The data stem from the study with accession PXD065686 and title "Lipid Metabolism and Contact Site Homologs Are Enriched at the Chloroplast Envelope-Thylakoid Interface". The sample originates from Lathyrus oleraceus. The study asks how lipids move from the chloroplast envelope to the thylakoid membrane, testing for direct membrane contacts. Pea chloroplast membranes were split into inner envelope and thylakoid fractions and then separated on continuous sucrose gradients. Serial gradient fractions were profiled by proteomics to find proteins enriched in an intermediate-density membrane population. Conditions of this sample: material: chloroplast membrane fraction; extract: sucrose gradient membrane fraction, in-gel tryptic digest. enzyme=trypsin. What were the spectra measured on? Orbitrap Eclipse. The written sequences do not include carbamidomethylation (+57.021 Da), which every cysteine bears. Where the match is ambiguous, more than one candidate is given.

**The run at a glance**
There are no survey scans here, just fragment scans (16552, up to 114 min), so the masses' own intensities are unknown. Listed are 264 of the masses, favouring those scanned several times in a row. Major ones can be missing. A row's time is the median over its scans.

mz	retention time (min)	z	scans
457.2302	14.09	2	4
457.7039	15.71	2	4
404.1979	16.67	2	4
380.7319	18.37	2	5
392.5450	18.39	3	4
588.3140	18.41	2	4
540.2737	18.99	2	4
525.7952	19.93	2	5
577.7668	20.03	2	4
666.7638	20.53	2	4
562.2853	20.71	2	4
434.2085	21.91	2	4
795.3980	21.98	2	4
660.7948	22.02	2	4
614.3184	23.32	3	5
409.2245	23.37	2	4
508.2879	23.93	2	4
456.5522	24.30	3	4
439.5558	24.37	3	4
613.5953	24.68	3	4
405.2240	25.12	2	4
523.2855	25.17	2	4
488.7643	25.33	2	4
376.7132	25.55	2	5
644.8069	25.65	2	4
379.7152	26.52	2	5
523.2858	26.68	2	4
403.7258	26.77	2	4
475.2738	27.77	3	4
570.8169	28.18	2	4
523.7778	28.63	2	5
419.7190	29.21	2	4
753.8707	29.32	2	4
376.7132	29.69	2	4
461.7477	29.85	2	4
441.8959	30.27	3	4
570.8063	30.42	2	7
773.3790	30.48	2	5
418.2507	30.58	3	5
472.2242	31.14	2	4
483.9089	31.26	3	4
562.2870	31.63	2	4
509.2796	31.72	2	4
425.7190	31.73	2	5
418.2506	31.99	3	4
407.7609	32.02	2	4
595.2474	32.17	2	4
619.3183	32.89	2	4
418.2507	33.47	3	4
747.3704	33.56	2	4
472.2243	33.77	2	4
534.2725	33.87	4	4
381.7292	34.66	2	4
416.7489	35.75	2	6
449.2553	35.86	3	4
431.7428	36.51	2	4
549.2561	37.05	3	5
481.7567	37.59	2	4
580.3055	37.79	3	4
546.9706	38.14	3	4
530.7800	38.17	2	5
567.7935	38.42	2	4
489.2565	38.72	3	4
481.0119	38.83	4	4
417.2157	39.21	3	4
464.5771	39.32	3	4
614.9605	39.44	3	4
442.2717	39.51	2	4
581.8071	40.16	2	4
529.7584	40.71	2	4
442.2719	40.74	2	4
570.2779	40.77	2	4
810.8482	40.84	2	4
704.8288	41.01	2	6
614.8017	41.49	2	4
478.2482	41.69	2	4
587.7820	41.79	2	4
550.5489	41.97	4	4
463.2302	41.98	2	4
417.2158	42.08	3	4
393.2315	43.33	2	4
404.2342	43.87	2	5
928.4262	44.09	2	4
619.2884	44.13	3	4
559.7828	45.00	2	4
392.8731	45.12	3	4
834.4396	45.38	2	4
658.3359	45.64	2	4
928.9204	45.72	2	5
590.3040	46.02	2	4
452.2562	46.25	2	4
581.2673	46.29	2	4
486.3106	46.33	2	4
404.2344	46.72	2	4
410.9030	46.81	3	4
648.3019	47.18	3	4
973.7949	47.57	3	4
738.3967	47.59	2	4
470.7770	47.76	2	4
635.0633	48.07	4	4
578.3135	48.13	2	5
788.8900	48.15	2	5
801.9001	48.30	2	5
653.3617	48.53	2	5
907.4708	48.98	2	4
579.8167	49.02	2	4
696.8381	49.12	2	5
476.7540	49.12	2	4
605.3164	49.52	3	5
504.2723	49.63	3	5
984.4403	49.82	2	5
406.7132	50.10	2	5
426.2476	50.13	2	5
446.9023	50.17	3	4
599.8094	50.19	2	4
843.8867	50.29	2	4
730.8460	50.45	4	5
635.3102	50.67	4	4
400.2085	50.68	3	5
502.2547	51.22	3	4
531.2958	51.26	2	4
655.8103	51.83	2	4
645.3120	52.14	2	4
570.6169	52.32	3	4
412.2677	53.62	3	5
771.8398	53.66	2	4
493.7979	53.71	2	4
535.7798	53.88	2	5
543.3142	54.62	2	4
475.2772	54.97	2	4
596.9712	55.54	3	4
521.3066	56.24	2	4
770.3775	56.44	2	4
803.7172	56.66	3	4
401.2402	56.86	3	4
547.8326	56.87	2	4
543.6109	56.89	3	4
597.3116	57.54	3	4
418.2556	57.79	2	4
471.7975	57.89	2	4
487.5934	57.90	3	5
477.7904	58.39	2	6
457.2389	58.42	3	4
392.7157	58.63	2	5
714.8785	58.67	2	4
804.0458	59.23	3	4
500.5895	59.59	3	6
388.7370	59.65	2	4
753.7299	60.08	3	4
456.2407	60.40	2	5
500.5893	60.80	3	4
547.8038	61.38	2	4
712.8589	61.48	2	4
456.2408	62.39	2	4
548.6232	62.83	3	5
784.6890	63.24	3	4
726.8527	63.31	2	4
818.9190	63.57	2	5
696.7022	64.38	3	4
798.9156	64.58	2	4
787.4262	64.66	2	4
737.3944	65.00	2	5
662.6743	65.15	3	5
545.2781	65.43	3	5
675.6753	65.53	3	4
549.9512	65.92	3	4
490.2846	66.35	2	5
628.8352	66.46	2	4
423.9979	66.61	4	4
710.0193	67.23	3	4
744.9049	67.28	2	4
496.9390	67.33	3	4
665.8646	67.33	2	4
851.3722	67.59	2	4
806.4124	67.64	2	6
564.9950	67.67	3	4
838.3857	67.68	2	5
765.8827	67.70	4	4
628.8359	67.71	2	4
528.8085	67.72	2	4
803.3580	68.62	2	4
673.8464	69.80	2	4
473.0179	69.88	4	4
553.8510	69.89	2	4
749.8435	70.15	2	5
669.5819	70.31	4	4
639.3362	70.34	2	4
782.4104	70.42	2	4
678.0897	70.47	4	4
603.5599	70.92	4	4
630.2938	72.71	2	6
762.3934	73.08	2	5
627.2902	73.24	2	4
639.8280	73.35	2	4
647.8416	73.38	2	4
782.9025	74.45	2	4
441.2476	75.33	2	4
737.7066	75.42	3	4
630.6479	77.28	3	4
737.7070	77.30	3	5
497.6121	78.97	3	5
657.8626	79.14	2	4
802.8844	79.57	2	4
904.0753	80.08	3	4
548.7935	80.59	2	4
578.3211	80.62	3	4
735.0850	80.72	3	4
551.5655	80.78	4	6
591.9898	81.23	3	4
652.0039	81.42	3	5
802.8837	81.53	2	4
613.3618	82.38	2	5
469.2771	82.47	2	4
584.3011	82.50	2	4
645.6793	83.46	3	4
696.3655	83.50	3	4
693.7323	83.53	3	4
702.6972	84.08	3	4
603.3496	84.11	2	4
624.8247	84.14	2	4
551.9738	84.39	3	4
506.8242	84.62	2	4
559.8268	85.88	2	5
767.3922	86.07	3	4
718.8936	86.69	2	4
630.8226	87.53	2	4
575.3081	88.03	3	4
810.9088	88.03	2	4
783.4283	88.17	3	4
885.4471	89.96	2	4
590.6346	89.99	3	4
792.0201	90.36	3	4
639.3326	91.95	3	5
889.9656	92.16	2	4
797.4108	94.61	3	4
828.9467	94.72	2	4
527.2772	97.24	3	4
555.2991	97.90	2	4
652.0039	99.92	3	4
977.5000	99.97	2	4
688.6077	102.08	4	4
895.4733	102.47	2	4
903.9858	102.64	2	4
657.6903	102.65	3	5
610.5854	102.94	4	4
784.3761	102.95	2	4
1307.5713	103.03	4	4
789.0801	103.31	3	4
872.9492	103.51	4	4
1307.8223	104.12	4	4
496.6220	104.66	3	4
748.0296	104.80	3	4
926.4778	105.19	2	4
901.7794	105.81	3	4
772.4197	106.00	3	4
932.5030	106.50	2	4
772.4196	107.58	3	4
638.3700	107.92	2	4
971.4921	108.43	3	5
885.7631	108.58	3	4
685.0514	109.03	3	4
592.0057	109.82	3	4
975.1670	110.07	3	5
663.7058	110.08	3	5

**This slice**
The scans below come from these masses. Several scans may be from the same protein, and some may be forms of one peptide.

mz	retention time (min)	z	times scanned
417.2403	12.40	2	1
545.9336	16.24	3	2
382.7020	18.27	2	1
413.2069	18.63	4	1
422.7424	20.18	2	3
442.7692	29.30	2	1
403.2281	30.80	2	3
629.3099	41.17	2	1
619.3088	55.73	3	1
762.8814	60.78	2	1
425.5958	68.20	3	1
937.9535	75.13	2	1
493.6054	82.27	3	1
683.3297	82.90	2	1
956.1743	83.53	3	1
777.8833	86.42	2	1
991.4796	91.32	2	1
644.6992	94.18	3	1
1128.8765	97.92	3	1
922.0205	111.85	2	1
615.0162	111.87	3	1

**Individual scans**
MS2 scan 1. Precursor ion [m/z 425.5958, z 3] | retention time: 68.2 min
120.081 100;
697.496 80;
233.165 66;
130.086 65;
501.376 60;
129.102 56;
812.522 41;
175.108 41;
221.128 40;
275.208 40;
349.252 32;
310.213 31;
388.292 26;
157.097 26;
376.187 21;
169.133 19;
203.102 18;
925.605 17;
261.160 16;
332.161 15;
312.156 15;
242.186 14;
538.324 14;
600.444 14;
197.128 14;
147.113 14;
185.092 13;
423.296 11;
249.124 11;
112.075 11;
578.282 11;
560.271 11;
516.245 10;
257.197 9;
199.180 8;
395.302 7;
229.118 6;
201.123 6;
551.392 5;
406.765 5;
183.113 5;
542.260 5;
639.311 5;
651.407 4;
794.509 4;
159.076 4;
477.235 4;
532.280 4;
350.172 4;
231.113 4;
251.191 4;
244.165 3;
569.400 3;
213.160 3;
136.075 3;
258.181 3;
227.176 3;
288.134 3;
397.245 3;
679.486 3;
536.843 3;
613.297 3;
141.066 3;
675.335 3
Ranking:
1. TTFLDPVLIKK 0.99
Labelled peaks: y1 +K = 147.113 | y2 +K = 275.208 | y3 +I = 388.292 | y4 +L = 501.376 | y4^2 = 251.191 | y5 +V = 600.444 | y6 +P = 697.496 | y6^2 = 349.252 | y7 +D = 812.522 | y7^2 = 406.765 | y8 +L = 925.605 | y9^2 +F = 536.843 | b2 +TT = 203.102 | b3 +F = 350.172 | b5 +LD = 578.282 | b6 +P = 675.335 | y1-H2O = 129.102 | y1-NH3 = 130.086 | y2-H2O = 257.197 | y2-NH3 = 258.181 | y7-H2O = 794.509 | b2-H2O = 185.092 | b3-H2O = 332.161 | b5-H2O = 560.271 | a2 = 175.108 | internal PV-CO = 169.133 | internal PV = 197.128 | internal LI-CO = 199.180 | internal LD-CO = 201.123 | internal VL = 213.160 | internal TF-CO = 221.128 | internal LI = 227.176 | internal LD = 229.118 | internal TF-H2O = 231.113 | internal FL-CO = 233.165 | internal IK = 242.186 | internal TF = 249.124 | internal FL = 261.160 | internal PVL = 310.213 | internal DPV = 312.156 | internal FLD = 376.187 | internal PVLI = 423.296 | internal TFLD = 477.235 | internal PVLIK = 551.392 | immonium F = 120.081

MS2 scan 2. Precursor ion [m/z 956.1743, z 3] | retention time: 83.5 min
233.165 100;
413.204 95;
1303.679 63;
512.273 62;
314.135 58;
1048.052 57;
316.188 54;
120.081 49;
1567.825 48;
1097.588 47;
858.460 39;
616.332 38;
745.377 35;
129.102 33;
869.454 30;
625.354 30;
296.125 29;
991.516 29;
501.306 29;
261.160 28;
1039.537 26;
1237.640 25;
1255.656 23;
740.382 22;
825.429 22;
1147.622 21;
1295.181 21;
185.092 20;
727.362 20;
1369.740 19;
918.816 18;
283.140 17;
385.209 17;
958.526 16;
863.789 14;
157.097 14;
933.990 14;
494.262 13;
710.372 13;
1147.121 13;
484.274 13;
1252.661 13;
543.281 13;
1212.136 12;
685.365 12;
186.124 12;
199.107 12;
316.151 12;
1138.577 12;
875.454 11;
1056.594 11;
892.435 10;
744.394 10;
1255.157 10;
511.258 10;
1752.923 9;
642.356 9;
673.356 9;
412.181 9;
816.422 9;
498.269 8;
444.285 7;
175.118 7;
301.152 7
Ranking:
1. IFPSEVVIDNGKPTPSEVVIEN[Deamidated]GKPTV 0.99
Labelled peaks: y3 +PTV = 316.188 | y4 +K = 444.285 | y5 +G = 501.306 | y6 +N[Deamidated] = 616.332 | y7 +E = 745.377 | y8 +I = 858.460 | y10 +VV = 1056.594 | y13 +PSE = 1369.740 | y13^2 = 685.365 | y15 +PT = 1567.825 | y17 +GK = 1752.923 | y18^2 +N = 933.990 | y19^2 +D = 991.516 | y20^2 +I = 1048.052 | y21^2 +V = 1097.588 | y22^2 +V = 1147.121 | y24^2 +SE = 1255.157 | y25^2 +P = 1303.679 | y25^3 = 869.454 | b2 +IF = 261.160 | b6 = 673.356 | b23^2 = 1212.136 | y5-NH3 = 484.274 | y7-H2O = 727.362 | y12-NH3 = 1255.656 | y20-NH3^2 = 1039.537 | y25-NH3^2 = 1295.181 | a2 = 233.165 | internal PS-CO = 157.097 | internal PS = 185.092 | internal GK = 186.124 | internal PT = 199.107 | internal PSE-H2O = 296.125 | internal N[Deamidated]GK = 301.152 | internal PSE = 314.135 | internal SEV = 316.151 | internal PSEV = 413.204 | internal PSEVV = 512.273 | internal PSEVVI = 625.354 | immonium F = 120.081 | y22^2 isotope = 1147.622

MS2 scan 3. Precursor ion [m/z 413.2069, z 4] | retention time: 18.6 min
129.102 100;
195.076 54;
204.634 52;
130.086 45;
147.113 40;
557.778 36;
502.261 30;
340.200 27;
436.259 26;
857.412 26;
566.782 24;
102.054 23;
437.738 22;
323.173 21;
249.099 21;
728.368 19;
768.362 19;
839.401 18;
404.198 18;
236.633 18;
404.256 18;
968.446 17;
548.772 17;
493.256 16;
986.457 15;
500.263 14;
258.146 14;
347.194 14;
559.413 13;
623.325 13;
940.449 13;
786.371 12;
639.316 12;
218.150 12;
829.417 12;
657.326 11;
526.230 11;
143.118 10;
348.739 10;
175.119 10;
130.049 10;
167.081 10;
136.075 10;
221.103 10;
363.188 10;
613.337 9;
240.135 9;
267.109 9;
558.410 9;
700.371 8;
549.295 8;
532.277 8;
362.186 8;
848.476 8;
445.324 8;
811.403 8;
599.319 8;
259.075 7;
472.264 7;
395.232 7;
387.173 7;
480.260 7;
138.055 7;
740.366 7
Ranking:
1. EM[Oxidation]KIEEERIEAEK 0.99
Labelled peaks: y1 +K = 147.113 | y3 +AE = 347.194 | y7^2 = 437.738 | y8^2 +E = 502.261 | y9^2 +E = 566.782 | y10^2 +I = 623.325 | y1-H2O = 129.102 | y1-NH3 = 130.086 | y2-H2O = 258.146 | y8-H2O^2 = 493.256 | y9-H2O^2 = 557.778 | b2-H2O = 259.075 | b3-H2O = 387.173 | b4-H2O = 500.263 | a1 = 102.054

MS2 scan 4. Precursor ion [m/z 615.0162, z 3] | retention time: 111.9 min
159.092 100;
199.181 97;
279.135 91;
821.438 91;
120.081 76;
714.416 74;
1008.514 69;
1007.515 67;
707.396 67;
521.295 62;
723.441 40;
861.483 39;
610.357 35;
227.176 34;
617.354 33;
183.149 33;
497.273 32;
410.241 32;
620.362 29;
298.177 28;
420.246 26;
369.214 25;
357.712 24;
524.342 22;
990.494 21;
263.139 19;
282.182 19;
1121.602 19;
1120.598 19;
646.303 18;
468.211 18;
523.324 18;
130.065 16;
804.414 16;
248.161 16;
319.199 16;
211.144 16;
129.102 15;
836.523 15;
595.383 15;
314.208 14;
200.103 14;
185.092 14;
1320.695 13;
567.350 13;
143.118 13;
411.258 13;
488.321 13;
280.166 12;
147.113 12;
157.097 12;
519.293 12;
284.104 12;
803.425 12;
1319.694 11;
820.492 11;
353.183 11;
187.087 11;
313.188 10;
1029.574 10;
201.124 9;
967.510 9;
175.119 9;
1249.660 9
Ranking:
1. IISPIAQIWNSVTTATK 0.99
Labelled peaks: y1 +K = 147.113 | y2 +T = 248.161 | y3 +A = 319.199 | y4 +T = 420.246 | y5 +T = 521.295 | y6 +V = 620.362 | y7 +S = 707.396 | y8 +N = 821.438 | y9 +W = 1007.515 | y10 +I = 1120.598 | y12 +AQ = 1319.694 | b2 +II = 227.176 | b3 +S = 314.208 | b4 +P = 411.258 | b5 +I = 524.342 | b6 +A = 595.383 | b7 +Q = 723.441 | b8 +I = 836.523 | y1-H2O = 129.102 | y8-H2O = 803.425 | y8-NH3 = 804.414 | y9-NH3 = 990.494 | a2 = 199.181 | internal SP-CO = 157.097 | internal PI-CO = 183.149 | internal SP = 185.092 | internal AQ = 200.103 | internal IS = 201.124 | internal PI = 211.144 | internal ISP-H2O = 280.166 | internal PIA = 282.182 | internal ISP = 298.177 | internal IAQ = 313.188 | internal SPIA = 369.214 | internal PIAQ = 410.241 | internal PIAQI = 523.324 | immonium W = 159.092 | y9 isotope = 1008.514 | y10 isotope = 1121.602 | y12 isotope = 1320.695

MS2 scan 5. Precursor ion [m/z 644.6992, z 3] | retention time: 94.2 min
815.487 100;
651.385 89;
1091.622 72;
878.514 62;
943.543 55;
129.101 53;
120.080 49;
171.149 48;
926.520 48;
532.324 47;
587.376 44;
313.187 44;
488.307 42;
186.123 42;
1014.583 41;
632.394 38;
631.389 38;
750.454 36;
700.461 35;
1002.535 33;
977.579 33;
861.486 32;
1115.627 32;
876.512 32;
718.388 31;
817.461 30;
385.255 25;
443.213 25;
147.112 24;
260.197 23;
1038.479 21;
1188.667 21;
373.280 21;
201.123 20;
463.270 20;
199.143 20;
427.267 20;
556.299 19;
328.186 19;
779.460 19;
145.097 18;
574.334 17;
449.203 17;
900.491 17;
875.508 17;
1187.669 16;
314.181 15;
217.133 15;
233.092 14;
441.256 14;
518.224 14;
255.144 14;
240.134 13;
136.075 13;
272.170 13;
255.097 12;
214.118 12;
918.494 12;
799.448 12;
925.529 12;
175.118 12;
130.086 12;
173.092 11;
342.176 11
Ranking:
1. GKQIFGSVTAQDLVDIIK 0.99
Labelled peaks: y1 +K = 147.112 | y2 +I = 260.197 | y3 +I = 373.280 | y4 +D = 488.307 | y5 +V = 587.376 | y6 +L = 700.461 | y7 +D = 815.487 | y8 +Q = 943.543 | y9 +A = 1014.583 | y10 +T = 1115.627 | b2 +GK = 186.123 | b3 +Q = 314.181 | b4 +I = 427.267 | b5 +F = 574.334 | b7 +GS = 718.388 | b8 +V = 817.461 | b9 +T = 918.494 | y1-H2O = 129.101 | y1-NH3 = 130.086 | y8-H2O = 925.529 | y8-NH3 = 926.520 | y8-H2O^2 = 463.270 | b8-H2O = 799.448 | b9-H2O = 900.491 | internal TA-CO = 145.097 | internal TA = 173.092 | internal VT = 201.123 | internal DLV = 328.186 | internal DLVD = 443.213 | immonium F = 120.080
Likely interfering peptide: VVNVQVPFLFK, 2+, precursor 645.39. Ions: b2 = 199.143 | b3 = 313.187 | y5 = 651.385 | y6 = 750.454 | y7 = 878.514 | y8 = 977.579 | y9 = 1091.622

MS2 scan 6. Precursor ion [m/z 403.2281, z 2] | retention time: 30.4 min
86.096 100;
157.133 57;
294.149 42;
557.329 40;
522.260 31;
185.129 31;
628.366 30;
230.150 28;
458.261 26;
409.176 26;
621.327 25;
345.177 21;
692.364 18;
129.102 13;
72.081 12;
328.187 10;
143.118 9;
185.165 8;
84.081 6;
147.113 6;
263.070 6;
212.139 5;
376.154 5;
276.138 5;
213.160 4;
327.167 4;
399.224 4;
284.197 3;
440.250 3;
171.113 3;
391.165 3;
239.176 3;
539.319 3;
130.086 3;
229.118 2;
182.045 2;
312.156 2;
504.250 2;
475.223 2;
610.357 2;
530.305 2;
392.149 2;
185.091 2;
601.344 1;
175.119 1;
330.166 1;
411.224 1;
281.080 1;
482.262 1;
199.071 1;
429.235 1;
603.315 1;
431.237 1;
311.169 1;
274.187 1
Ranking:
1. LAVLDM[Oxidation]K 0.99
Labelled peaks: y1 +K = 147.113 | y2 +M[Oxidation] = 294.149 | y3 +D = 409.176 | y4 +L = 522.260 | y5 +V = 621.327 | y5^2 = 311.169 | y6 +A = 692.364 | b2 +LA = 185.129 | b3 +V = 284.197 | y1-H2O = 129.102 | y1-NH3 = 130.086 | y2-CH4SO = 230.150 | y2-H2O = 276.138 | y3-CH4SO = 345.177 | y3-H2O = 391.165 | y3-NH3 = 392.149 | y4-CH4SO = 458.261 | y4-H2O = 504.250 | y5-CH4SO = 557.329 | y5-H2O = 603.315 | y6-CH4SO = 628.366 | a2 = 157.133 | internal AV-CO = 143.118 | internal AV = 171.113 | internal VL-CO = 185.165 | internal VL = 213.160 | internal LD = 229.118 | internal DM[Oxidation] = 263.070 | internal VLD = 328.187 | internal LDM[Oxidation] = 376.154 | internal AVLD = 399.224 | internal VLDM[Oxidation] = 475.223 | immonium V = 72.081 | immonium K-NH3 = 84.081 | immonium L/I = 86.096

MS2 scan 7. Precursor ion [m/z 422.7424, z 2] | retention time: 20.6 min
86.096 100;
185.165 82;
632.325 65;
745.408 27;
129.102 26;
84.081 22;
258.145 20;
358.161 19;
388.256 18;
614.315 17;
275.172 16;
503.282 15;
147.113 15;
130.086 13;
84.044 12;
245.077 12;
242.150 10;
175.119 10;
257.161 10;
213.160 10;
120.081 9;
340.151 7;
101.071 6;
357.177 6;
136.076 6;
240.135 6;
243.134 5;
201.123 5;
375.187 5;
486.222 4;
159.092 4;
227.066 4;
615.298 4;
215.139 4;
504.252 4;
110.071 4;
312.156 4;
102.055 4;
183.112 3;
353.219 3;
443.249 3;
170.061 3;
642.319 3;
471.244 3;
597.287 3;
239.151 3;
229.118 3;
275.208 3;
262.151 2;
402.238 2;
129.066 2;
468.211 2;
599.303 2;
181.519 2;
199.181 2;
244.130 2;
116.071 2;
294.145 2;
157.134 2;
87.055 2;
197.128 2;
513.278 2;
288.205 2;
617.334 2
Ranking:
1. VIEDLQK 0.99
Labelled peaks: y1 +K = 147.113 | y2 +Q = 275.172 | y3 +L = 388.256 | y4 +D = 503.282 | y5 +E = 632.325 | y6 +I = 745.408 | b2 +VI = 213.160 | y1-H2O = 129.102 | y1-NH3 = 130.086 | y2-H2O = 257.161 | y2-NH3 = 258.145 | y5-H2O = 614.315 | y5-NH3 = 615.298 | a2 = 185.165 | internal DL-CO = 201.123 | internal IE-CO = 215.139 | internal ED-H2O = 227.066 | internal DL = 229.118 | internal LQ = 242.150 | internal IE = 243.134 | internal ED = 245.077 | internal IED-H2O = 340.151 | internal DLQ = 357.177 | internal IED = 358.161 | internal IEDL = 471.244 | internal EDLQ = 486.222 | immonium E-H2O = 84.044 | immonium K-NH3 = 84.081 | immonium L/I = 86.096 | immonium Q = 101.071 | immonium E = 102.055

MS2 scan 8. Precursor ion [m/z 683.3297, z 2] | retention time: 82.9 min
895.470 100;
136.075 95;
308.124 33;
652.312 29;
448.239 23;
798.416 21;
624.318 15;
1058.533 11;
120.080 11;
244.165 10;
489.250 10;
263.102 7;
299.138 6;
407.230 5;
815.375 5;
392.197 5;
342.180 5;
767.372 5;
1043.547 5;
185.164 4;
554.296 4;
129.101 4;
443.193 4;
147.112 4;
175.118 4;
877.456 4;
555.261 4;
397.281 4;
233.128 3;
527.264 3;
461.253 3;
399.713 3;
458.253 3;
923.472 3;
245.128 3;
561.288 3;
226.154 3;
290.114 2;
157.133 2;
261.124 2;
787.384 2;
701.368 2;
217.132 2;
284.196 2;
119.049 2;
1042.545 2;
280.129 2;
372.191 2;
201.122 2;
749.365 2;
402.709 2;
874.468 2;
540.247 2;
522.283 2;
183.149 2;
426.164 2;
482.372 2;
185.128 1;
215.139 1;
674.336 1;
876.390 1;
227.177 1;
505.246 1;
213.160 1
Ranking:
1. SGYYPPFFYPK 0.99
Labelled peaks: y1 +K = 147.112 | y2 +P = 244.165 | y3 +Y = 407.230 | y4 +F = 554.296 | y5 +F = 701.368 | y6 +P = 798.416 | y6^2 = 399.713 | y7 +P = 895.470 | y7^2 = 448.239 | y8 +Y = 1058.533 | b3 +SGY = 308.124 | y1-H2O = 129.101 | y2-H2O = 226.154 | b3-H2O = 290.114 | a3 = 280.129 | internal PF-CO = 217.132 | internal YP-CO = 233.128 | internal PF = 245.128 | internal YP = 261.124 | internal PPF = 342.180 | internal PFF = 392.197 | internal PPFF = 489.250 | internal YPPF = 505.246 | internal PFFY = 555.261 | internal PPFFY = 652.312 | internal PPFFYP = 749.365 | immonium F = 120.080 | immonium Y = 136.075

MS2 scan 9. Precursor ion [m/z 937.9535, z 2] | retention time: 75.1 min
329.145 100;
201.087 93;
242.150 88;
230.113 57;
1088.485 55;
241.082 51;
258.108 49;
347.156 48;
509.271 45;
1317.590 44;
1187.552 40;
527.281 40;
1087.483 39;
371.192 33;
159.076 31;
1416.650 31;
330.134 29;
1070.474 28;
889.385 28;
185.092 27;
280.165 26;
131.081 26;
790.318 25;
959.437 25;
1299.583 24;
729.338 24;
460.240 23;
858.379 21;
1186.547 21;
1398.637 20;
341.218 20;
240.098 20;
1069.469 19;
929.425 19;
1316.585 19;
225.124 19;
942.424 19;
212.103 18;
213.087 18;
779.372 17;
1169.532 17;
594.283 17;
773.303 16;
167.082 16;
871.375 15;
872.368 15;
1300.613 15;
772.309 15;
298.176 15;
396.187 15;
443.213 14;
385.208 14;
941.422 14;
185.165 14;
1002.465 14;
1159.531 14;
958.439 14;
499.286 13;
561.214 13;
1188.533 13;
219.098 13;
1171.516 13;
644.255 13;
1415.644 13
Ranking:
1. SAAPSISTNEETQVLQEA 0.99
Labelled peaks: y2 +EA = 219.098 | y3 +Q = 347.156 | y4 +L = 460.240 | b2 +SA = 159.076 | b3 +A = 230.113 | b6 +PSI = 527.281 | b10 = 958.439 | b11 +E = 1087.483 | b12 +T = 1188.533 | b13 +Q = 1316.585 | b14 +V = 1415.644 | y2-H2O = 201.087 | y3-H2O = 329.145 | y3-NH3 = 330.134 | y4-NH3 = 443.213 | b3-H2O = 212.103 | b5-H2O = 396.187 | b6-H2O = 509.271 | b10-NH3 = 941.422 | b11-H2O = 1069.469 | b11-NH3 = 1070.474 | b12-NH3 = 1171.516 | b13-NH3 = 1299.583 | b14-NH3 = 1398.637 | a2 = 131.081 | a6 = 499.286 | p-NH3^2 = 929.425 | internal PS-H2O = 167.082 | internal PS = 185.092 | internal QE-H2O = 240.098 | internal LQ = 242.150 | internal QE = 258.108 | internal PSI-H2O = 280.165 | internal PSI = 298.176 | internal QVL = 341.218 | internal LQE = 371.192 | internal PSIS = 385.208

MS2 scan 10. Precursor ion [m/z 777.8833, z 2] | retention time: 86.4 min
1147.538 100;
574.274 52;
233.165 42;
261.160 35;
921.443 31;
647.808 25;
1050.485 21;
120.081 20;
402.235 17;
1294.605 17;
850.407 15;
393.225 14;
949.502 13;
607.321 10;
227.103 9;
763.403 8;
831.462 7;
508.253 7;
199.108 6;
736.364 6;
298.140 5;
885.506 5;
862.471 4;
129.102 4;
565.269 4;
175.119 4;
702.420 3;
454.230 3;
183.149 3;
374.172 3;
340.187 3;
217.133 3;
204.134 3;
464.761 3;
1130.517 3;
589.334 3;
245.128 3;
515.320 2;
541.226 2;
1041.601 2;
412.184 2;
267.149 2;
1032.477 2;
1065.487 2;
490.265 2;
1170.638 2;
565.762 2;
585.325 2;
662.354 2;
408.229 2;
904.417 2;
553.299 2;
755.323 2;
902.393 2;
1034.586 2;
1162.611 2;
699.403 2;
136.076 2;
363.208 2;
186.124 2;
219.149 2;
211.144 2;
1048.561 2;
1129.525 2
Ranking:
1. IFFPEANEVDFAR 0.99
Labelled peaks: y1 +R = 175.119 | y3 +FA = 393.225 | y4 +D = 508.253 | y5 +V = 607.321 | y6 +E = 736.364 | y7 +N = 850.407 | y8 +A = 921.443 | y9 +E = 1050.485 | y10 +P = 1147.538 | y10^2 = 574.274 | y11 +F = 1294.605 | y11^2 = 647.808 | b2 +IF = 261.160 | b3 +F = 408.229 | y8-NH3 = 904.417 | y9-H2O = 1032.477 | y10-H2O = 1129.525 | y10-NH3 = 1130.517 | y10-H2O^2 = 565.269 | y10-NH3^2 = 565.762 | a2 = 233.165 | internal PE-CO = 199.108 | internal FP-CO = 217.133 | internal PE = 227.103 | internal FP = 245.128 | internal PEA = 298.140 | internal FPE = 374.172 | internal PEAN = 412.184 | internal PEANE = 541.226 | immonium F = 120.081
Likely interfering peptide: VFKDVIEPLENVSVTM[Oxidation]IPTGK, 3+, precursor 778.09. Ions: y2 = 204.134 | y4 = 402.235 | b4 = 490.265 | y5 = 515.320 | b5 = 589.334 | y6 = 662.354 | b6 = 702.420 | y7 = 763.403 | b7 = 831.462 | y8 = 862.471 | y9 = 949.502 | b9 = 1041.601 | y11 = 1162.611 | b10 = 1170.638

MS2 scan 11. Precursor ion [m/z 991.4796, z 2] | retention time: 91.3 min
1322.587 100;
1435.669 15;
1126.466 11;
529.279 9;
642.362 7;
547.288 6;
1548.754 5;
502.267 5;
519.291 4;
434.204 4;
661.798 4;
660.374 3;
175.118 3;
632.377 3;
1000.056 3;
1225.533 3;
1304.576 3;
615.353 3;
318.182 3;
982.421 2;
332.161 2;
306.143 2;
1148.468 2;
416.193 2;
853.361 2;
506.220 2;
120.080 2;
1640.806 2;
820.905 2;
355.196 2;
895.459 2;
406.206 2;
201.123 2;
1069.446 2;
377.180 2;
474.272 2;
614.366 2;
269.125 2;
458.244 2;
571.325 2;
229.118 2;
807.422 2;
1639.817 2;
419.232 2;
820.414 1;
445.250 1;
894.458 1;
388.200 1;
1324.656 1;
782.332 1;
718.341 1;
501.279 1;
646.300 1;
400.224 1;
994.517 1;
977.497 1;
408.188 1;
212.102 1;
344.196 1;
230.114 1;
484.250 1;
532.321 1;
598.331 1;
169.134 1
Ranking:
1. GATGFLLPVGSEAFEESDR 0.99
Labelled peaks: y1 +R = 175.118 | y3 +SD = 377.180 | y4 +E = 506.220 | y6 +FE = 782.332 | y7 +A = 853.361 | y8 +E = 982.421 | y9 +S = 1069.446 | y10 +G = 1126.466 | y11 +V = 1225.533 | y12 +P = 1322.587 | y12^2 = 661.798 | y13 +L = 1435.669 | y13^2 = 718.341 | y14 +L = 1548.754 | b3 +GAT = 230.114 | b5 +GF = 434.204 | b6 +L = 547.288 | b7 +L = 660.374 | y12-H2O = 1304.576 | b3-H2O = 212.102 | b4-H2O = 269.125 | b5-H2O = 416.193 | b6-H2O = 529.279 | b7-H2O = 642.362 | a5 = 406.206 | a6 = 519.291 | a7 = 632.377 | internal TGF = 306.143 | internal GFL = 318.182 | internal TGFL = 419.232 | immonium F = 120.080

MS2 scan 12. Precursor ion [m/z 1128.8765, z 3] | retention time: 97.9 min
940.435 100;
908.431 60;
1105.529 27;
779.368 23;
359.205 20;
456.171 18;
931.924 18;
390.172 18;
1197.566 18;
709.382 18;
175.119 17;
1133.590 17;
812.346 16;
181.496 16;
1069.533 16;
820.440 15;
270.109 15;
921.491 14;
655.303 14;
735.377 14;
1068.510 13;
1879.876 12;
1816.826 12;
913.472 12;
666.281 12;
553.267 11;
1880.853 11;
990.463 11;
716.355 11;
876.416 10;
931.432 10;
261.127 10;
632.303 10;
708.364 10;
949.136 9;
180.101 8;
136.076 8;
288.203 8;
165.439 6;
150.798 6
Ranking:
1. LM[Oxidation]EIEFPTAGLTSVPGDGEGGIEM[Dioxidation]TGSMQLIR 0.20
2. LM[Oxidation]EIEFPTAGLTSVPGDGEGGIEMTGSM[Dioxidation]QLIR 0.20
3. something else 0.60
These differ only in where the modification sits.
Labelled peaks (top candidate): y1 +R = 175.119 | y2 +I = 288.203 | y9 = 1068.510 | y10 +E = 1197.566 | y18 = 1879.876 | y18^2 = 940.435 | b2 +LM[Oxidation] = 261.127 | b3 +E = 390.172 | b5 +IE = 632.303 | b6 +F = 779.368 | b7 +P = 876.416 | b10 +TAG = 1105.529 | y18-H2O^2 = 931.432 | y18-NH3^2 = 931.924 | b8-CH4SO = 913.472 | internal PGD = 270.109

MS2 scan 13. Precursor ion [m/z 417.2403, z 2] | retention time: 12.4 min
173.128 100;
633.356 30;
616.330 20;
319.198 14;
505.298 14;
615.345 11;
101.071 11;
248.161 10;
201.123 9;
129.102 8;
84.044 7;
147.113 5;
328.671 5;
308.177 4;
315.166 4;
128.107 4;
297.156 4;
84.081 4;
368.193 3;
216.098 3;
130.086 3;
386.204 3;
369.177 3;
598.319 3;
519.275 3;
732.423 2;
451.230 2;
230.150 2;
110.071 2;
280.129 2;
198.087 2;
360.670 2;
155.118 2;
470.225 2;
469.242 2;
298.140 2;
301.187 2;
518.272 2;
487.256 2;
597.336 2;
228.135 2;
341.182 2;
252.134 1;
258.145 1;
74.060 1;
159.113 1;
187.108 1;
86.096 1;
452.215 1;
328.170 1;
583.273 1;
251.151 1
Ranking:
1. ISNSITAK 0.98
Labelled peaks: y1 +K = 147.113 | y3 +TA = 319.198 | y6 +NSI = 633.356 | b2 +IS = 201.123 | b3 +N = 315.166 | b6 +SIT = 616.330 | y1-H2O = 129.102 | y1-NH3 = 130.086 | y3-H2O = 301.187 | y6-H2O = 615.345 | y6-H2O^2 = 308.177 | b3-H2O = 297.156 | b3-NH3 = 298.140 | b6-H2O = 598.319 | a2 = 173.128 | immonium T = 74.060 | immonium K-NH3 = 84.081 | immonium L/I = 86.096

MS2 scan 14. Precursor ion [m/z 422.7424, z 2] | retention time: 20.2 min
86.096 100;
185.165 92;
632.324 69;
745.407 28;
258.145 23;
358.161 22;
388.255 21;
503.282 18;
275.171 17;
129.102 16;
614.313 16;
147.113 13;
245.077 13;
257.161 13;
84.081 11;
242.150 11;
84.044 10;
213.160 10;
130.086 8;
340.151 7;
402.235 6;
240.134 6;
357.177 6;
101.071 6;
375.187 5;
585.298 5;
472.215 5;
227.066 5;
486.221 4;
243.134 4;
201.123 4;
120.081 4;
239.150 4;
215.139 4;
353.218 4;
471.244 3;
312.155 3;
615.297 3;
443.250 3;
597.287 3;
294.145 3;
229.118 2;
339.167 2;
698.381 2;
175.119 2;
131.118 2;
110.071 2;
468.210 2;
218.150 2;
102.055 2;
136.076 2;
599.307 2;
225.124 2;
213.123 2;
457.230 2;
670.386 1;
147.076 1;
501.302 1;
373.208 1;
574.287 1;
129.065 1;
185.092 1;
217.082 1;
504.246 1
Same precursor as scan 7 and at about the same time. Shared peaks include that scan's b2, y1, y2, y3, y4, y5 and y6.
Ranking:
1. VIEDLQK 0.99
Labelled peaks: y1 +K = 147.113 | y2 +Q = 275.171 | y3 +L = 388.255 | y4 +D = 503.282 | y5 +E = 632.324 | y6 +I = 745.407 | y6^2 = 373.208 | b2 +VI = 213.160 | b4 +ED = 457.230 | y1-H2O = 129.102 | y1-NH3 = 130.086 | y2-H2O = 257.161 | y2-NH3 = 258.145 | y5-H2O = 614.313 | y5-NH3 = 615.297 | a2 = 185.165 | internal DL-CO = 201.123 | internal IE-CO = 215.139 | internal ED-CO = 217.082 | internal IE-H2O = 225.124 | internal ED-H2O = 227.066 | internal DL = 229.118 | internal LQ = 242.150 | internal IE = 243.134 | internal ED = 245.077 | internal IED-H2O = 340.151 | internal DLQ = 357.177 | internal IED = 358.161 | internal IEDL = 471.244 | internal EDLQ = 486.221 | immonium E-H2O = 84.044 | immonium K-NH3 = 84.081 | immonium L/I = 86.096 | immonium Q = 101.071 | immonium E = 102.055

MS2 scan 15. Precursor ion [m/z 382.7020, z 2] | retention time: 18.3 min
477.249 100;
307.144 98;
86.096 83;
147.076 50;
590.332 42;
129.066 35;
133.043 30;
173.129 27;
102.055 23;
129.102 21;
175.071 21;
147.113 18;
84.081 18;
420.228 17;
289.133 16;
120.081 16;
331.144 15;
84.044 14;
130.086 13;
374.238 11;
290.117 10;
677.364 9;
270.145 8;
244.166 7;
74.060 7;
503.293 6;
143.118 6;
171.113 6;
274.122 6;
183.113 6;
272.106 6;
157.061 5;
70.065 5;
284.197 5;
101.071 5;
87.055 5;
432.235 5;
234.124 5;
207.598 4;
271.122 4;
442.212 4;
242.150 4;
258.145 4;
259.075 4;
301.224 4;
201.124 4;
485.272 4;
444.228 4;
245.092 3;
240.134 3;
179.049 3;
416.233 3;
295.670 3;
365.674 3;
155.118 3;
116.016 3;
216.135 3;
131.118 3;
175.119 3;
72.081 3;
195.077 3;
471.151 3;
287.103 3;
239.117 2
Ranking:
1. SSLGLCK 0.98
Labelled peaks: y1 +K = 147.113 | y2 +C = 307.144 | y3 +L = 420.228 | y4 +G = 477.249 | y5 +L = 590.332 | y5^2 = 295.670 | y6 +S = 677.364 | b2 +SS = 175.071 | y1-H2O = 129.102 | y1-NH3 = 130.086 | y2-H2O = 289.133 | y2-NH3 = 290.117 | b2-H2O = 157.061 | b3-H2O = 270.145 | a2 = 147.076 | internal LG-CO = 143.118 | internal LG = 171.113 | internal SL-CO = 173.129 | internal SL-H2O = 183.113 | internal SL = 201.124 | internal SLG-H2O = 240.134 | internal SLG = 258.145 | internal LC = 274.122 | internal LGL = 284.197 | internal GLC = 331.144 | internal LGLC = 444.228 | immonium K-NH3 = 84.081 | immonium L/I = 86.096 | immonium C(cam) = 133.043

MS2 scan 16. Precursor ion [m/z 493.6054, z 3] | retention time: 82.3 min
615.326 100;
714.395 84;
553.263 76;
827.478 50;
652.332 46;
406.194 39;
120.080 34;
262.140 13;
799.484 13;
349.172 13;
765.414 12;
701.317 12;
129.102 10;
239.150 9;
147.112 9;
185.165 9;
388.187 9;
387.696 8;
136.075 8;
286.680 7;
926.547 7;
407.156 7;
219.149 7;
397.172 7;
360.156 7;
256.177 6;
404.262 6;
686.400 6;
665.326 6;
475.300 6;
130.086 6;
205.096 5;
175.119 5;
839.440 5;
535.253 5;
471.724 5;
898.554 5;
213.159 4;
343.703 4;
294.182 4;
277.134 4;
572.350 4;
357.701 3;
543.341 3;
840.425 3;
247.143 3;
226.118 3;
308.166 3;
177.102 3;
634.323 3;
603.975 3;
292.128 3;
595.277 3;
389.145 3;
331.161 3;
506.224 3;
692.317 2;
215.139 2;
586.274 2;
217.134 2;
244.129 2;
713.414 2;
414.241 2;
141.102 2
Ranking:
1. VRPFDVLVFGSDK 0.99
Labelled peaks: y1 +K = 147.112 | y2 +D = 262.140 | y3 +S = 349.172 | y4 +G = 406.194 | y5 +F = 553.263 | y5^2 = 277.134 | y6 +V = 652.332 | y7 +L = 765.414 | b2 +VR = 256.177 | b5 +PFD = 615.326 | b5^2 = 308.166 | b6 +V = 714.395 | b6^2 = 357.701 | b7 +L = 827.478 | b7^2 = 414.241 | b8 +V = 926.547 | y1-H2O = 129.102 | y1-NH3 = 130.086 | y2-H2O = 244.129 | y3-H2O = 331.161 | y4-H2O = 388.187 | y5-H2O = 535.253 | y6-H2O = 634.323 | b2-NH3 = 239.150 | b2-NH3^2 = 120.080 | a6 = 686.400 | a7 = 799.484 | a8 = 898.554 | internal FG-CO = 177.102 | internal VL-CO = 185.165 | internal FG = 205.096 | internal VL = 213.159 | internal VF-CO = 219.149 | internal VF = 247.143 | internal FGS = 292.128 | internal PFD = 360.156 | internal FGSD = 407.156

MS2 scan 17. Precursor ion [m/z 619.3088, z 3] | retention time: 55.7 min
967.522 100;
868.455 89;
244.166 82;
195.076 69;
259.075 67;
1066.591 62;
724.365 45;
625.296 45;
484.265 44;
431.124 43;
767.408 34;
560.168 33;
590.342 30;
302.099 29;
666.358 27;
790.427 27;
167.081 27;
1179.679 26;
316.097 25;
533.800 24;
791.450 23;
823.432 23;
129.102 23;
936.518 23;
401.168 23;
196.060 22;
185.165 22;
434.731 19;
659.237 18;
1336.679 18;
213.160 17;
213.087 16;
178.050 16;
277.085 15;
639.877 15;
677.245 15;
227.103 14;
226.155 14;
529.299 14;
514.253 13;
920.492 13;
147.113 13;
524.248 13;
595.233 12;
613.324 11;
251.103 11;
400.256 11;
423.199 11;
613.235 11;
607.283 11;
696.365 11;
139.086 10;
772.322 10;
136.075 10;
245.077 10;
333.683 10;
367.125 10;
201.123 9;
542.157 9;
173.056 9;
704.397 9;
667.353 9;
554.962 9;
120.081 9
Ranking:
1. EM[Oxidation]GDEVLVVTTHEGVPK 0.99
Labelled peaks: y1 +K = 147.113 | y2 +P = 244.166 | y4 +GV = 400.256 | y5 +E = 529.299 | y6 +H = 666.358 | y6^2 = 333.683 | y7 +T = 767.408 | y8 +T = 868.455 | y8^2 = 434.731 | y9 +V = 967.522 | y9^2 = 484.265 | y10 +V = 1066.591 | y10^2 = 533.800 | y11 +L = 1179.679 | y11^2 = 590.342 | y12^2 +V = 639.877 | y13^2 +E = 704.397 | y15^2 +GD = 790.427 | b2 +EM[Oxidation] = 277.085 | b6 = 677.245 | y1-H2O = 129.102 | y2-H2O = 226.155 | b2-CH4SO = 213.087 | b2-H2O = 259.075 | b3-H2O = 316.097 | b4-H2O = 431.124 | b5-H2O = 560.168 | b6-H2O = 659.237 | b7-H2O = 772.322 | internal GD = 173.056 | internal VL-CO = 185.165 | internal VT = 201.123 | internal VL = 213.160 | internal DE = 245.077 | internal GDE = 302.099 | internal GDEV = 401.168 | internal HEGV = 423.199

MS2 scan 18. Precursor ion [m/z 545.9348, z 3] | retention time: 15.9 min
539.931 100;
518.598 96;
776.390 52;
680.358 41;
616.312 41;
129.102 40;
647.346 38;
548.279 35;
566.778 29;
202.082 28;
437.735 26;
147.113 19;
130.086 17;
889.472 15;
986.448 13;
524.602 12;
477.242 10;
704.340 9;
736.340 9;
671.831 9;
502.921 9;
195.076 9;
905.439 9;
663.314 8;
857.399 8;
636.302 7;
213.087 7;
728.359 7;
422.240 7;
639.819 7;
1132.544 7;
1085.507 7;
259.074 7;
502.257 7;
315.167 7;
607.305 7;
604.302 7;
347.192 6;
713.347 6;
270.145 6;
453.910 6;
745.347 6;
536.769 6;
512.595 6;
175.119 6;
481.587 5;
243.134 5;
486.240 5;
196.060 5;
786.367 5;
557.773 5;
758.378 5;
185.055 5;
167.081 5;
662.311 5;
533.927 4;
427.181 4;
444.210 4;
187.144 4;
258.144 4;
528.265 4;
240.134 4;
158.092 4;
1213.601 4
Ranking:
1. EM[Oxidation]KVEEERIEAEK 0.99
Labelled peaks: y1 +K = 147.113 | y3 +AE = 347.192 | y7^2 = 437.735 | y8^2 +E = 502.257 | y9 +E = 1132.544 | y9^2 = 566.778 | y10^2 +V = 616.312 | y11^2 +K = 680.358 | y11^3 = 453.910 | y12^3 +M[Oxidation] = 502.921 | b12^2 = 745.347 | y1-H2O = 129.102 | y1-NH3 = 130.086 | y2-H2O = 258.144 | y9-H2O^2 = 557.773 | y10-H2O = 1213.601 | y10-H2O^2 = 607.305 | b2-CH4SO = 213.087 | b2-H2O = 259.074 | b4-H2O = 486.240 | b10-H2O^2 = 636.302 | b12-H2O^2 = 736.340 | p-CH4SO^3 = 524.602 | p-H2O^3 = 539.931
Likely interfering peptide: SNIEVASSQR, 2+, precursor 545.78. Ions: y1 = 175.119 | b2 = 202.082 | b3 = 315.167 | b4 = 444.210 | y4 = 477.242 | y5 = 548.279 | y6 = 647.346 | y7 = 776.390 | y8 = 889.472

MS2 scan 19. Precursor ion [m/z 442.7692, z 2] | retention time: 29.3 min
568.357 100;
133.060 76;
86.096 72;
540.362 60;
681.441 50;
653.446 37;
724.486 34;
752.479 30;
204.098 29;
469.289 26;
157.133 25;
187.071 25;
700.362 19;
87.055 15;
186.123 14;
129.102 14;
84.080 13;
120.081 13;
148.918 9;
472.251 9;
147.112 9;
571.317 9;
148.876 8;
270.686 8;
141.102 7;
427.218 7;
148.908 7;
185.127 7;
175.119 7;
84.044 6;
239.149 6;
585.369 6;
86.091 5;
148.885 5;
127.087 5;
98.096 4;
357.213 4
Ranking:
1. VRVNVIAN 0.98
Labelled peaks: y1 +N = 133.060 | y2 +A = 204.098 | b4 = 469.289 | b5 +V = 568.357 | b6 +I = 681.441 | b7 +A = 752.479 | y2-NH3 = 187.071 | b2-NH3 = 239.149 | a5 = 540.362 | a6 = 653.446 | a7 = 724.486 | internal IA-CO = 157.133 | internal IA = 185.127 | immonium L/I = 86.096 | immonium N = 87.055

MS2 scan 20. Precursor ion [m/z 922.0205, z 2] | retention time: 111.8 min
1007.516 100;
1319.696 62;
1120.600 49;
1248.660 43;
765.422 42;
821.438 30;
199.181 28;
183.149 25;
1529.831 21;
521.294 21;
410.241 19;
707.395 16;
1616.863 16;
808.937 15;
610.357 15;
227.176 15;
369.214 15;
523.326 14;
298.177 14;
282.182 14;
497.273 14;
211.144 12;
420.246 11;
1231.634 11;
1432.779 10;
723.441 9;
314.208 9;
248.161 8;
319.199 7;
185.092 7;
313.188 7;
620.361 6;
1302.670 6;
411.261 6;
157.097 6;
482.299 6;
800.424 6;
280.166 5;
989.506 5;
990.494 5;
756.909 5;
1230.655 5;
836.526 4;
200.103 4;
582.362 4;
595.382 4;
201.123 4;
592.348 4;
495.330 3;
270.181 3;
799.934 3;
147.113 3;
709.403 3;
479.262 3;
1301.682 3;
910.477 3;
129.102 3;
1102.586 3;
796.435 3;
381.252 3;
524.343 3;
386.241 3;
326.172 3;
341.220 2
Same neutral mass as scan 4, at another charge and at about the same time. The peaks in common include scan 4's y4, y5, y6, y7, y8, y9, y10 and y12.
Ranking:
1. IISPIAQIWNSVTTATK 0.99
Labelled peaks: y1 +K = 147.113 | y2 +T = 248.161 | y3 +A = 319.199 | y4 +T = 420.246 | y5 +T = 521.294 | y6 +V = 620.361 | y7 +S = 707.395 | y8 +N = 821.438 | y9 +W = 1007.516 | y10 +I = 1120.600 | y11 +Q = 1248.660 | y12 +A = 1319.696 | y13 +I = 1432.779 | y14 +P = 1529.831 | y14^2 = 765.422 | y15 +S = 1616.863 | y15^2 = 808.937 | b2 +II = 227.176 | b3 +S = 314.208 | b4 +P = 411.261 | b5 +I = 524.343 | b6 +A = 595.382 | b7 +Q = 723.441 | b8 +I = 836.526 | y1-H2O = 129.102 | y9-H2O = 989.506 | y9-NH3 = 990.494 | y10-H2O = 1102.586 | y11-H2O = 1230.655 | y11-NH3 = 1231.634 | y12-H2O = 1301.682 | y12-NH3 = 1302.670 | y14-NH3^2 = 756.909 | y15-H2O^2 = 799.934 | y15-NH3^2 = 800.424 | a2 = 199.181 | internal SP-CO = 157.097 | internal PI-CO = 183.149 | internal SP = 185.092 | internal AQ = 200.103 | internal IS = 201.123 | internal PI = 211.144 | internal ISP-H2O = 280.166 | internal PIA = 282.182 | internal ISP = 298.177 | internal IAQ = 313.188 | internal SPIA = 369.214 | internal PIAQ = 410.241 | internal PIAQI = 523.326 | internal PIAQIW = 709.403

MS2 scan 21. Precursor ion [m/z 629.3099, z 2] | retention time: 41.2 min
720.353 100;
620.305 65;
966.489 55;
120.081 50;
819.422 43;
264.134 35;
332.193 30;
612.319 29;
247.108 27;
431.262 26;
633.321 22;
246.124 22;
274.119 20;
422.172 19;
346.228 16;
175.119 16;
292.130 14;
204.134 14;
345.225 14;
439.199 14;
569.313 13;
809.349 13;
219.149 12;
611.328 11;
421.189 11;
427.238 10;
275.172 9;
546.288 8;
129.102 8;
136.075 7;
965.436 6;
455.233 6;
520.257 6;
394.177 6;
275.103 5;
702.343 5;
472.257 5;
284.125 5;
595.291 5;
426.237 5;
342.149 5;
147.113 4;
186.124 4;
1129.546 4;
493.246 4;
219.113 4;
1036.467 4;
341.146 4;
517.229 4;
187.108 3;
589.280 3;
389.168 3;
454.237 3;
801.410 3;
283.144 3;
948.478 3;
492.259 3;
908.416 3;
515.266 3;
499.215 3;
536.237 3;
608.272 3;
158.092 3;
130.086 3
Ranking:
1. QYFVSSDVGAGK 0.99
Labelled peaks: y1 +K = 147.113 | y2 +G = 204.134 | y3 +A = 275.172 | y4 +G = 332.193 | y5 +V = 431.262 | y6 +D = 546.288 | y7 +S = 633.321 | y8 +S = 720.353 | y9 +V = 819.422 | y10 +F = 966.489 | y11 +Y = 1129.546 | b2 +QY = 292.130 | b3 +F = 439.199 | y1-H2O = 129.102 | y1-NH3 = 130.086 | y2-H2O = 186.124 | y2-NH3 = 187.108 | y8-H2O = 702.343 | y9-H2O = 801.410 | y10-H2O = 948.478 | b2-H2O = 274.119 | b2-NH3 = 275.103 | b3-H2O = 421.189 | b3-NH3 = 422.172 | b4-H2O = 520.257 | b5-NH3 = 608.272 | b7-H2O = 809.349 | b8-H2O = 908.416 | b9-H2O = 965.436 | b10-H2O = 1036.467 | a2 = 264.134 | p-H2O^2 = 620.305 | internal VSSD = 389.168 | immonium F = 120.081 | immonium Y = 136.075

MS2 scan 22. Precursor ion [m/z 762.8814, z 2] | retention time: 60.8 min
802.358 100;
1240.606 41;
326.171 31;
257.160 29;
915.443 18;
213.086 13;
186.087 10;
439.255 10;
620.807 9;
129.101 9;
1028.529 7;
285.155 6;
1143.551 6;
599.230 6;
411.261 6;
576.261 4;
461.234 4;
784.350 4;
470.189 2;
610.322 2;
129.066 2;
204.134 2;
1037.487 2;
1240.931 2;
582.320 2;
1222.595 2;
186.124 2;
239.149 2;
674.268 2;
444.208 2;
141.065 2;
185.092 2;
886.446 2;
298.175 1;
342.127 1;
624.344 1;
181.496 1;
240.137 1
Ranking:
1. AGGVPDIIPEDQEGK 0.99
Labelled peaks: y2 +GK = 204.134 | y4 +QE = 461.234 | y5 +D = 576.261 | y7 +PE = 802.358 | y8 +I = 915.443 | y9 +I = 1028.529 | y10 +D = 1143.551 | y11 +P = 1240.606 | y11^2 = 620.807 | b2 +AG = 129.066 | b3 +G = 186.087 | b4 +V = 285.155 | b7 +PDI = 610.322 | y1-H2O = 129.101 | y2-H2O = 186.124 | y4-NH3 = 444.208 | y7-H2O = 784.350 | y11-H2O = 1222.595 | a4 = 257.160 | internal PD-CO = 185.092 | internal PD = 213.086 | internal PDI = 326.171 | internal PED = 342.127 | internal PDII = 439.255 | internal PEDQ = 470.189 | internal PEDQE = 599.230

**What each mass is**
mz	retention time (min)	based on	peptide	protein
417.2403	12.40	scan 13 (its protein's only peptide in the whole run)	ISNSITAK	Transmembrane protein (A0A9D5GZK3) (rests on one peptide)
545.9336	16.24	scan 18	EM[Oxidation]KVEEERIEAEK	a variant or close relative of RPL9
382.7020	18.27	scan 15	SSLGLCK	Uncharacterized protein (A0A9D5BFJ3)
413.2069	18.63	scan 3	EM[Oxidation]KIEEERIEAEK	RPL9
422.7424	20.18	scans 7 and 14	VIEDLQK	Uncharacterized protein (A0A9D4ZTV3)
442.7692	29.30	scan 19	VRVNVIAN	RPL9
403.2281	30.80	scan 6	LAVLDM[Oxidation]K	Uncharacterized protein (A0A9D4ZTV3)
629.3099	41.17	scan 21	QYFVSSDVGAGK	Zeaxanthin epoxidase, chloroplastic (A0A9D4XFT2)
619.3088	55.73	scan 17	EM[Oxidation]GDEVLVVTTHEGVPK	Sulfoquinovosyl transferase sqd2 (A0A9D4VZ11)
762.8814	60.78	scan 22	AGGVPDIIPEDQEGK	Sulfoquinovosyl transferase sqd2 (A0A9D4VZ11)
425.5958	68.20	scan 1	TTFLDPVLIKK	Germin-like protein (A0A9D4XNZ2)
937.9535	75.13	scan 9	SAAPSISTNEETQVLQEA	Zeaxanthin epoxidase, chloroplastic (A0A9D4XFT2)
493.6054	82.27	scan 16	VRPFDVLVFGSDK	Zeaxanthin epoxidase, chloroplastic (A0A9D4XFT2)
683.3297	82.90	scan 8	SGYYPPFFYPK	DUF1995 domain-containing protein (A0A9D4YIH7)
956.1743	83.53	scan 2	IFPSEVVIDNGKPTPSEVVIEN[Deamidated]GKPTV	Sulfoquinovosyl transferase sqd2 (A0A9D4VZ11)
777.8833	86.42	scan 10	IFFPEANEVDFAR	DUF1995 domain-containing protein (A0A9D4YIH7)
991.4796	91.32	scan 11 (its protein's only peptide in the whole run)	GATGFLLPVGSEAFEESDR	RING-type E3 ubiquitin transferase (A0A9D4WAR0) (rests on one peptide)
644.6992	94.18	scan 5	GKQIFGSVTAQDLVDIIK	RPL9
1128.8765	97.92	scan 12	LM[Oxidation]EIEFPTAGLTSVPGDGEGGIEM[Dioxidation]TGSMQLIR (only a guess)	DUF1995 domain-containing protein (A0A9D4YIH7), if the peptide is right
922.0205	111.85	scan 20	IISPIAQIWNSVTTATK	Uncharacterized protein (A0A9D4ZTV3)
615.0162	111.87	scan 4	IISPIAQIWNSVTTATK	Uncharacterized protein (A0A9D4ZTV3)

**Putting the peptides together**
- Scans 2, 17 and 22: 3 peptides of Sulfoquinovosyl transferase sqd2 (KIW84_076735, A0A9D4VZ11). These scans cover residues 146-162, 420-434 and 514-540 of its 540 residues.
- Scans 3, 5, 18 and 19: 4 peptides of Large ribosomal subunit protein bL9c (RPL9, P11894) or of its close relatives.
- Scans 4, 6, 7, 14 and 20: 3 peptides of Uncharacterized protein (KIW84_071551, A0A9D4ZTV3). These scans cover residues 76-82, 113-119 and 150-166 of its 170 residues.
- Scans 8 and 10: 2 peptides of DUF1995 domain-containing protein (KIW84_024099, A0A9D4YIH7). These scans cover residues 153-165 and 249-259 of its 330 residues. Scan 12 may belong here too.
- Scans 9, 16 and 21: 3 peptides of Zeaxanthin epoxidase, chloroplastic (KIW84_042651, A0A9D4XFT2). These scans cover residues 292-303, 626-638 and 647-664 of its 664 residues.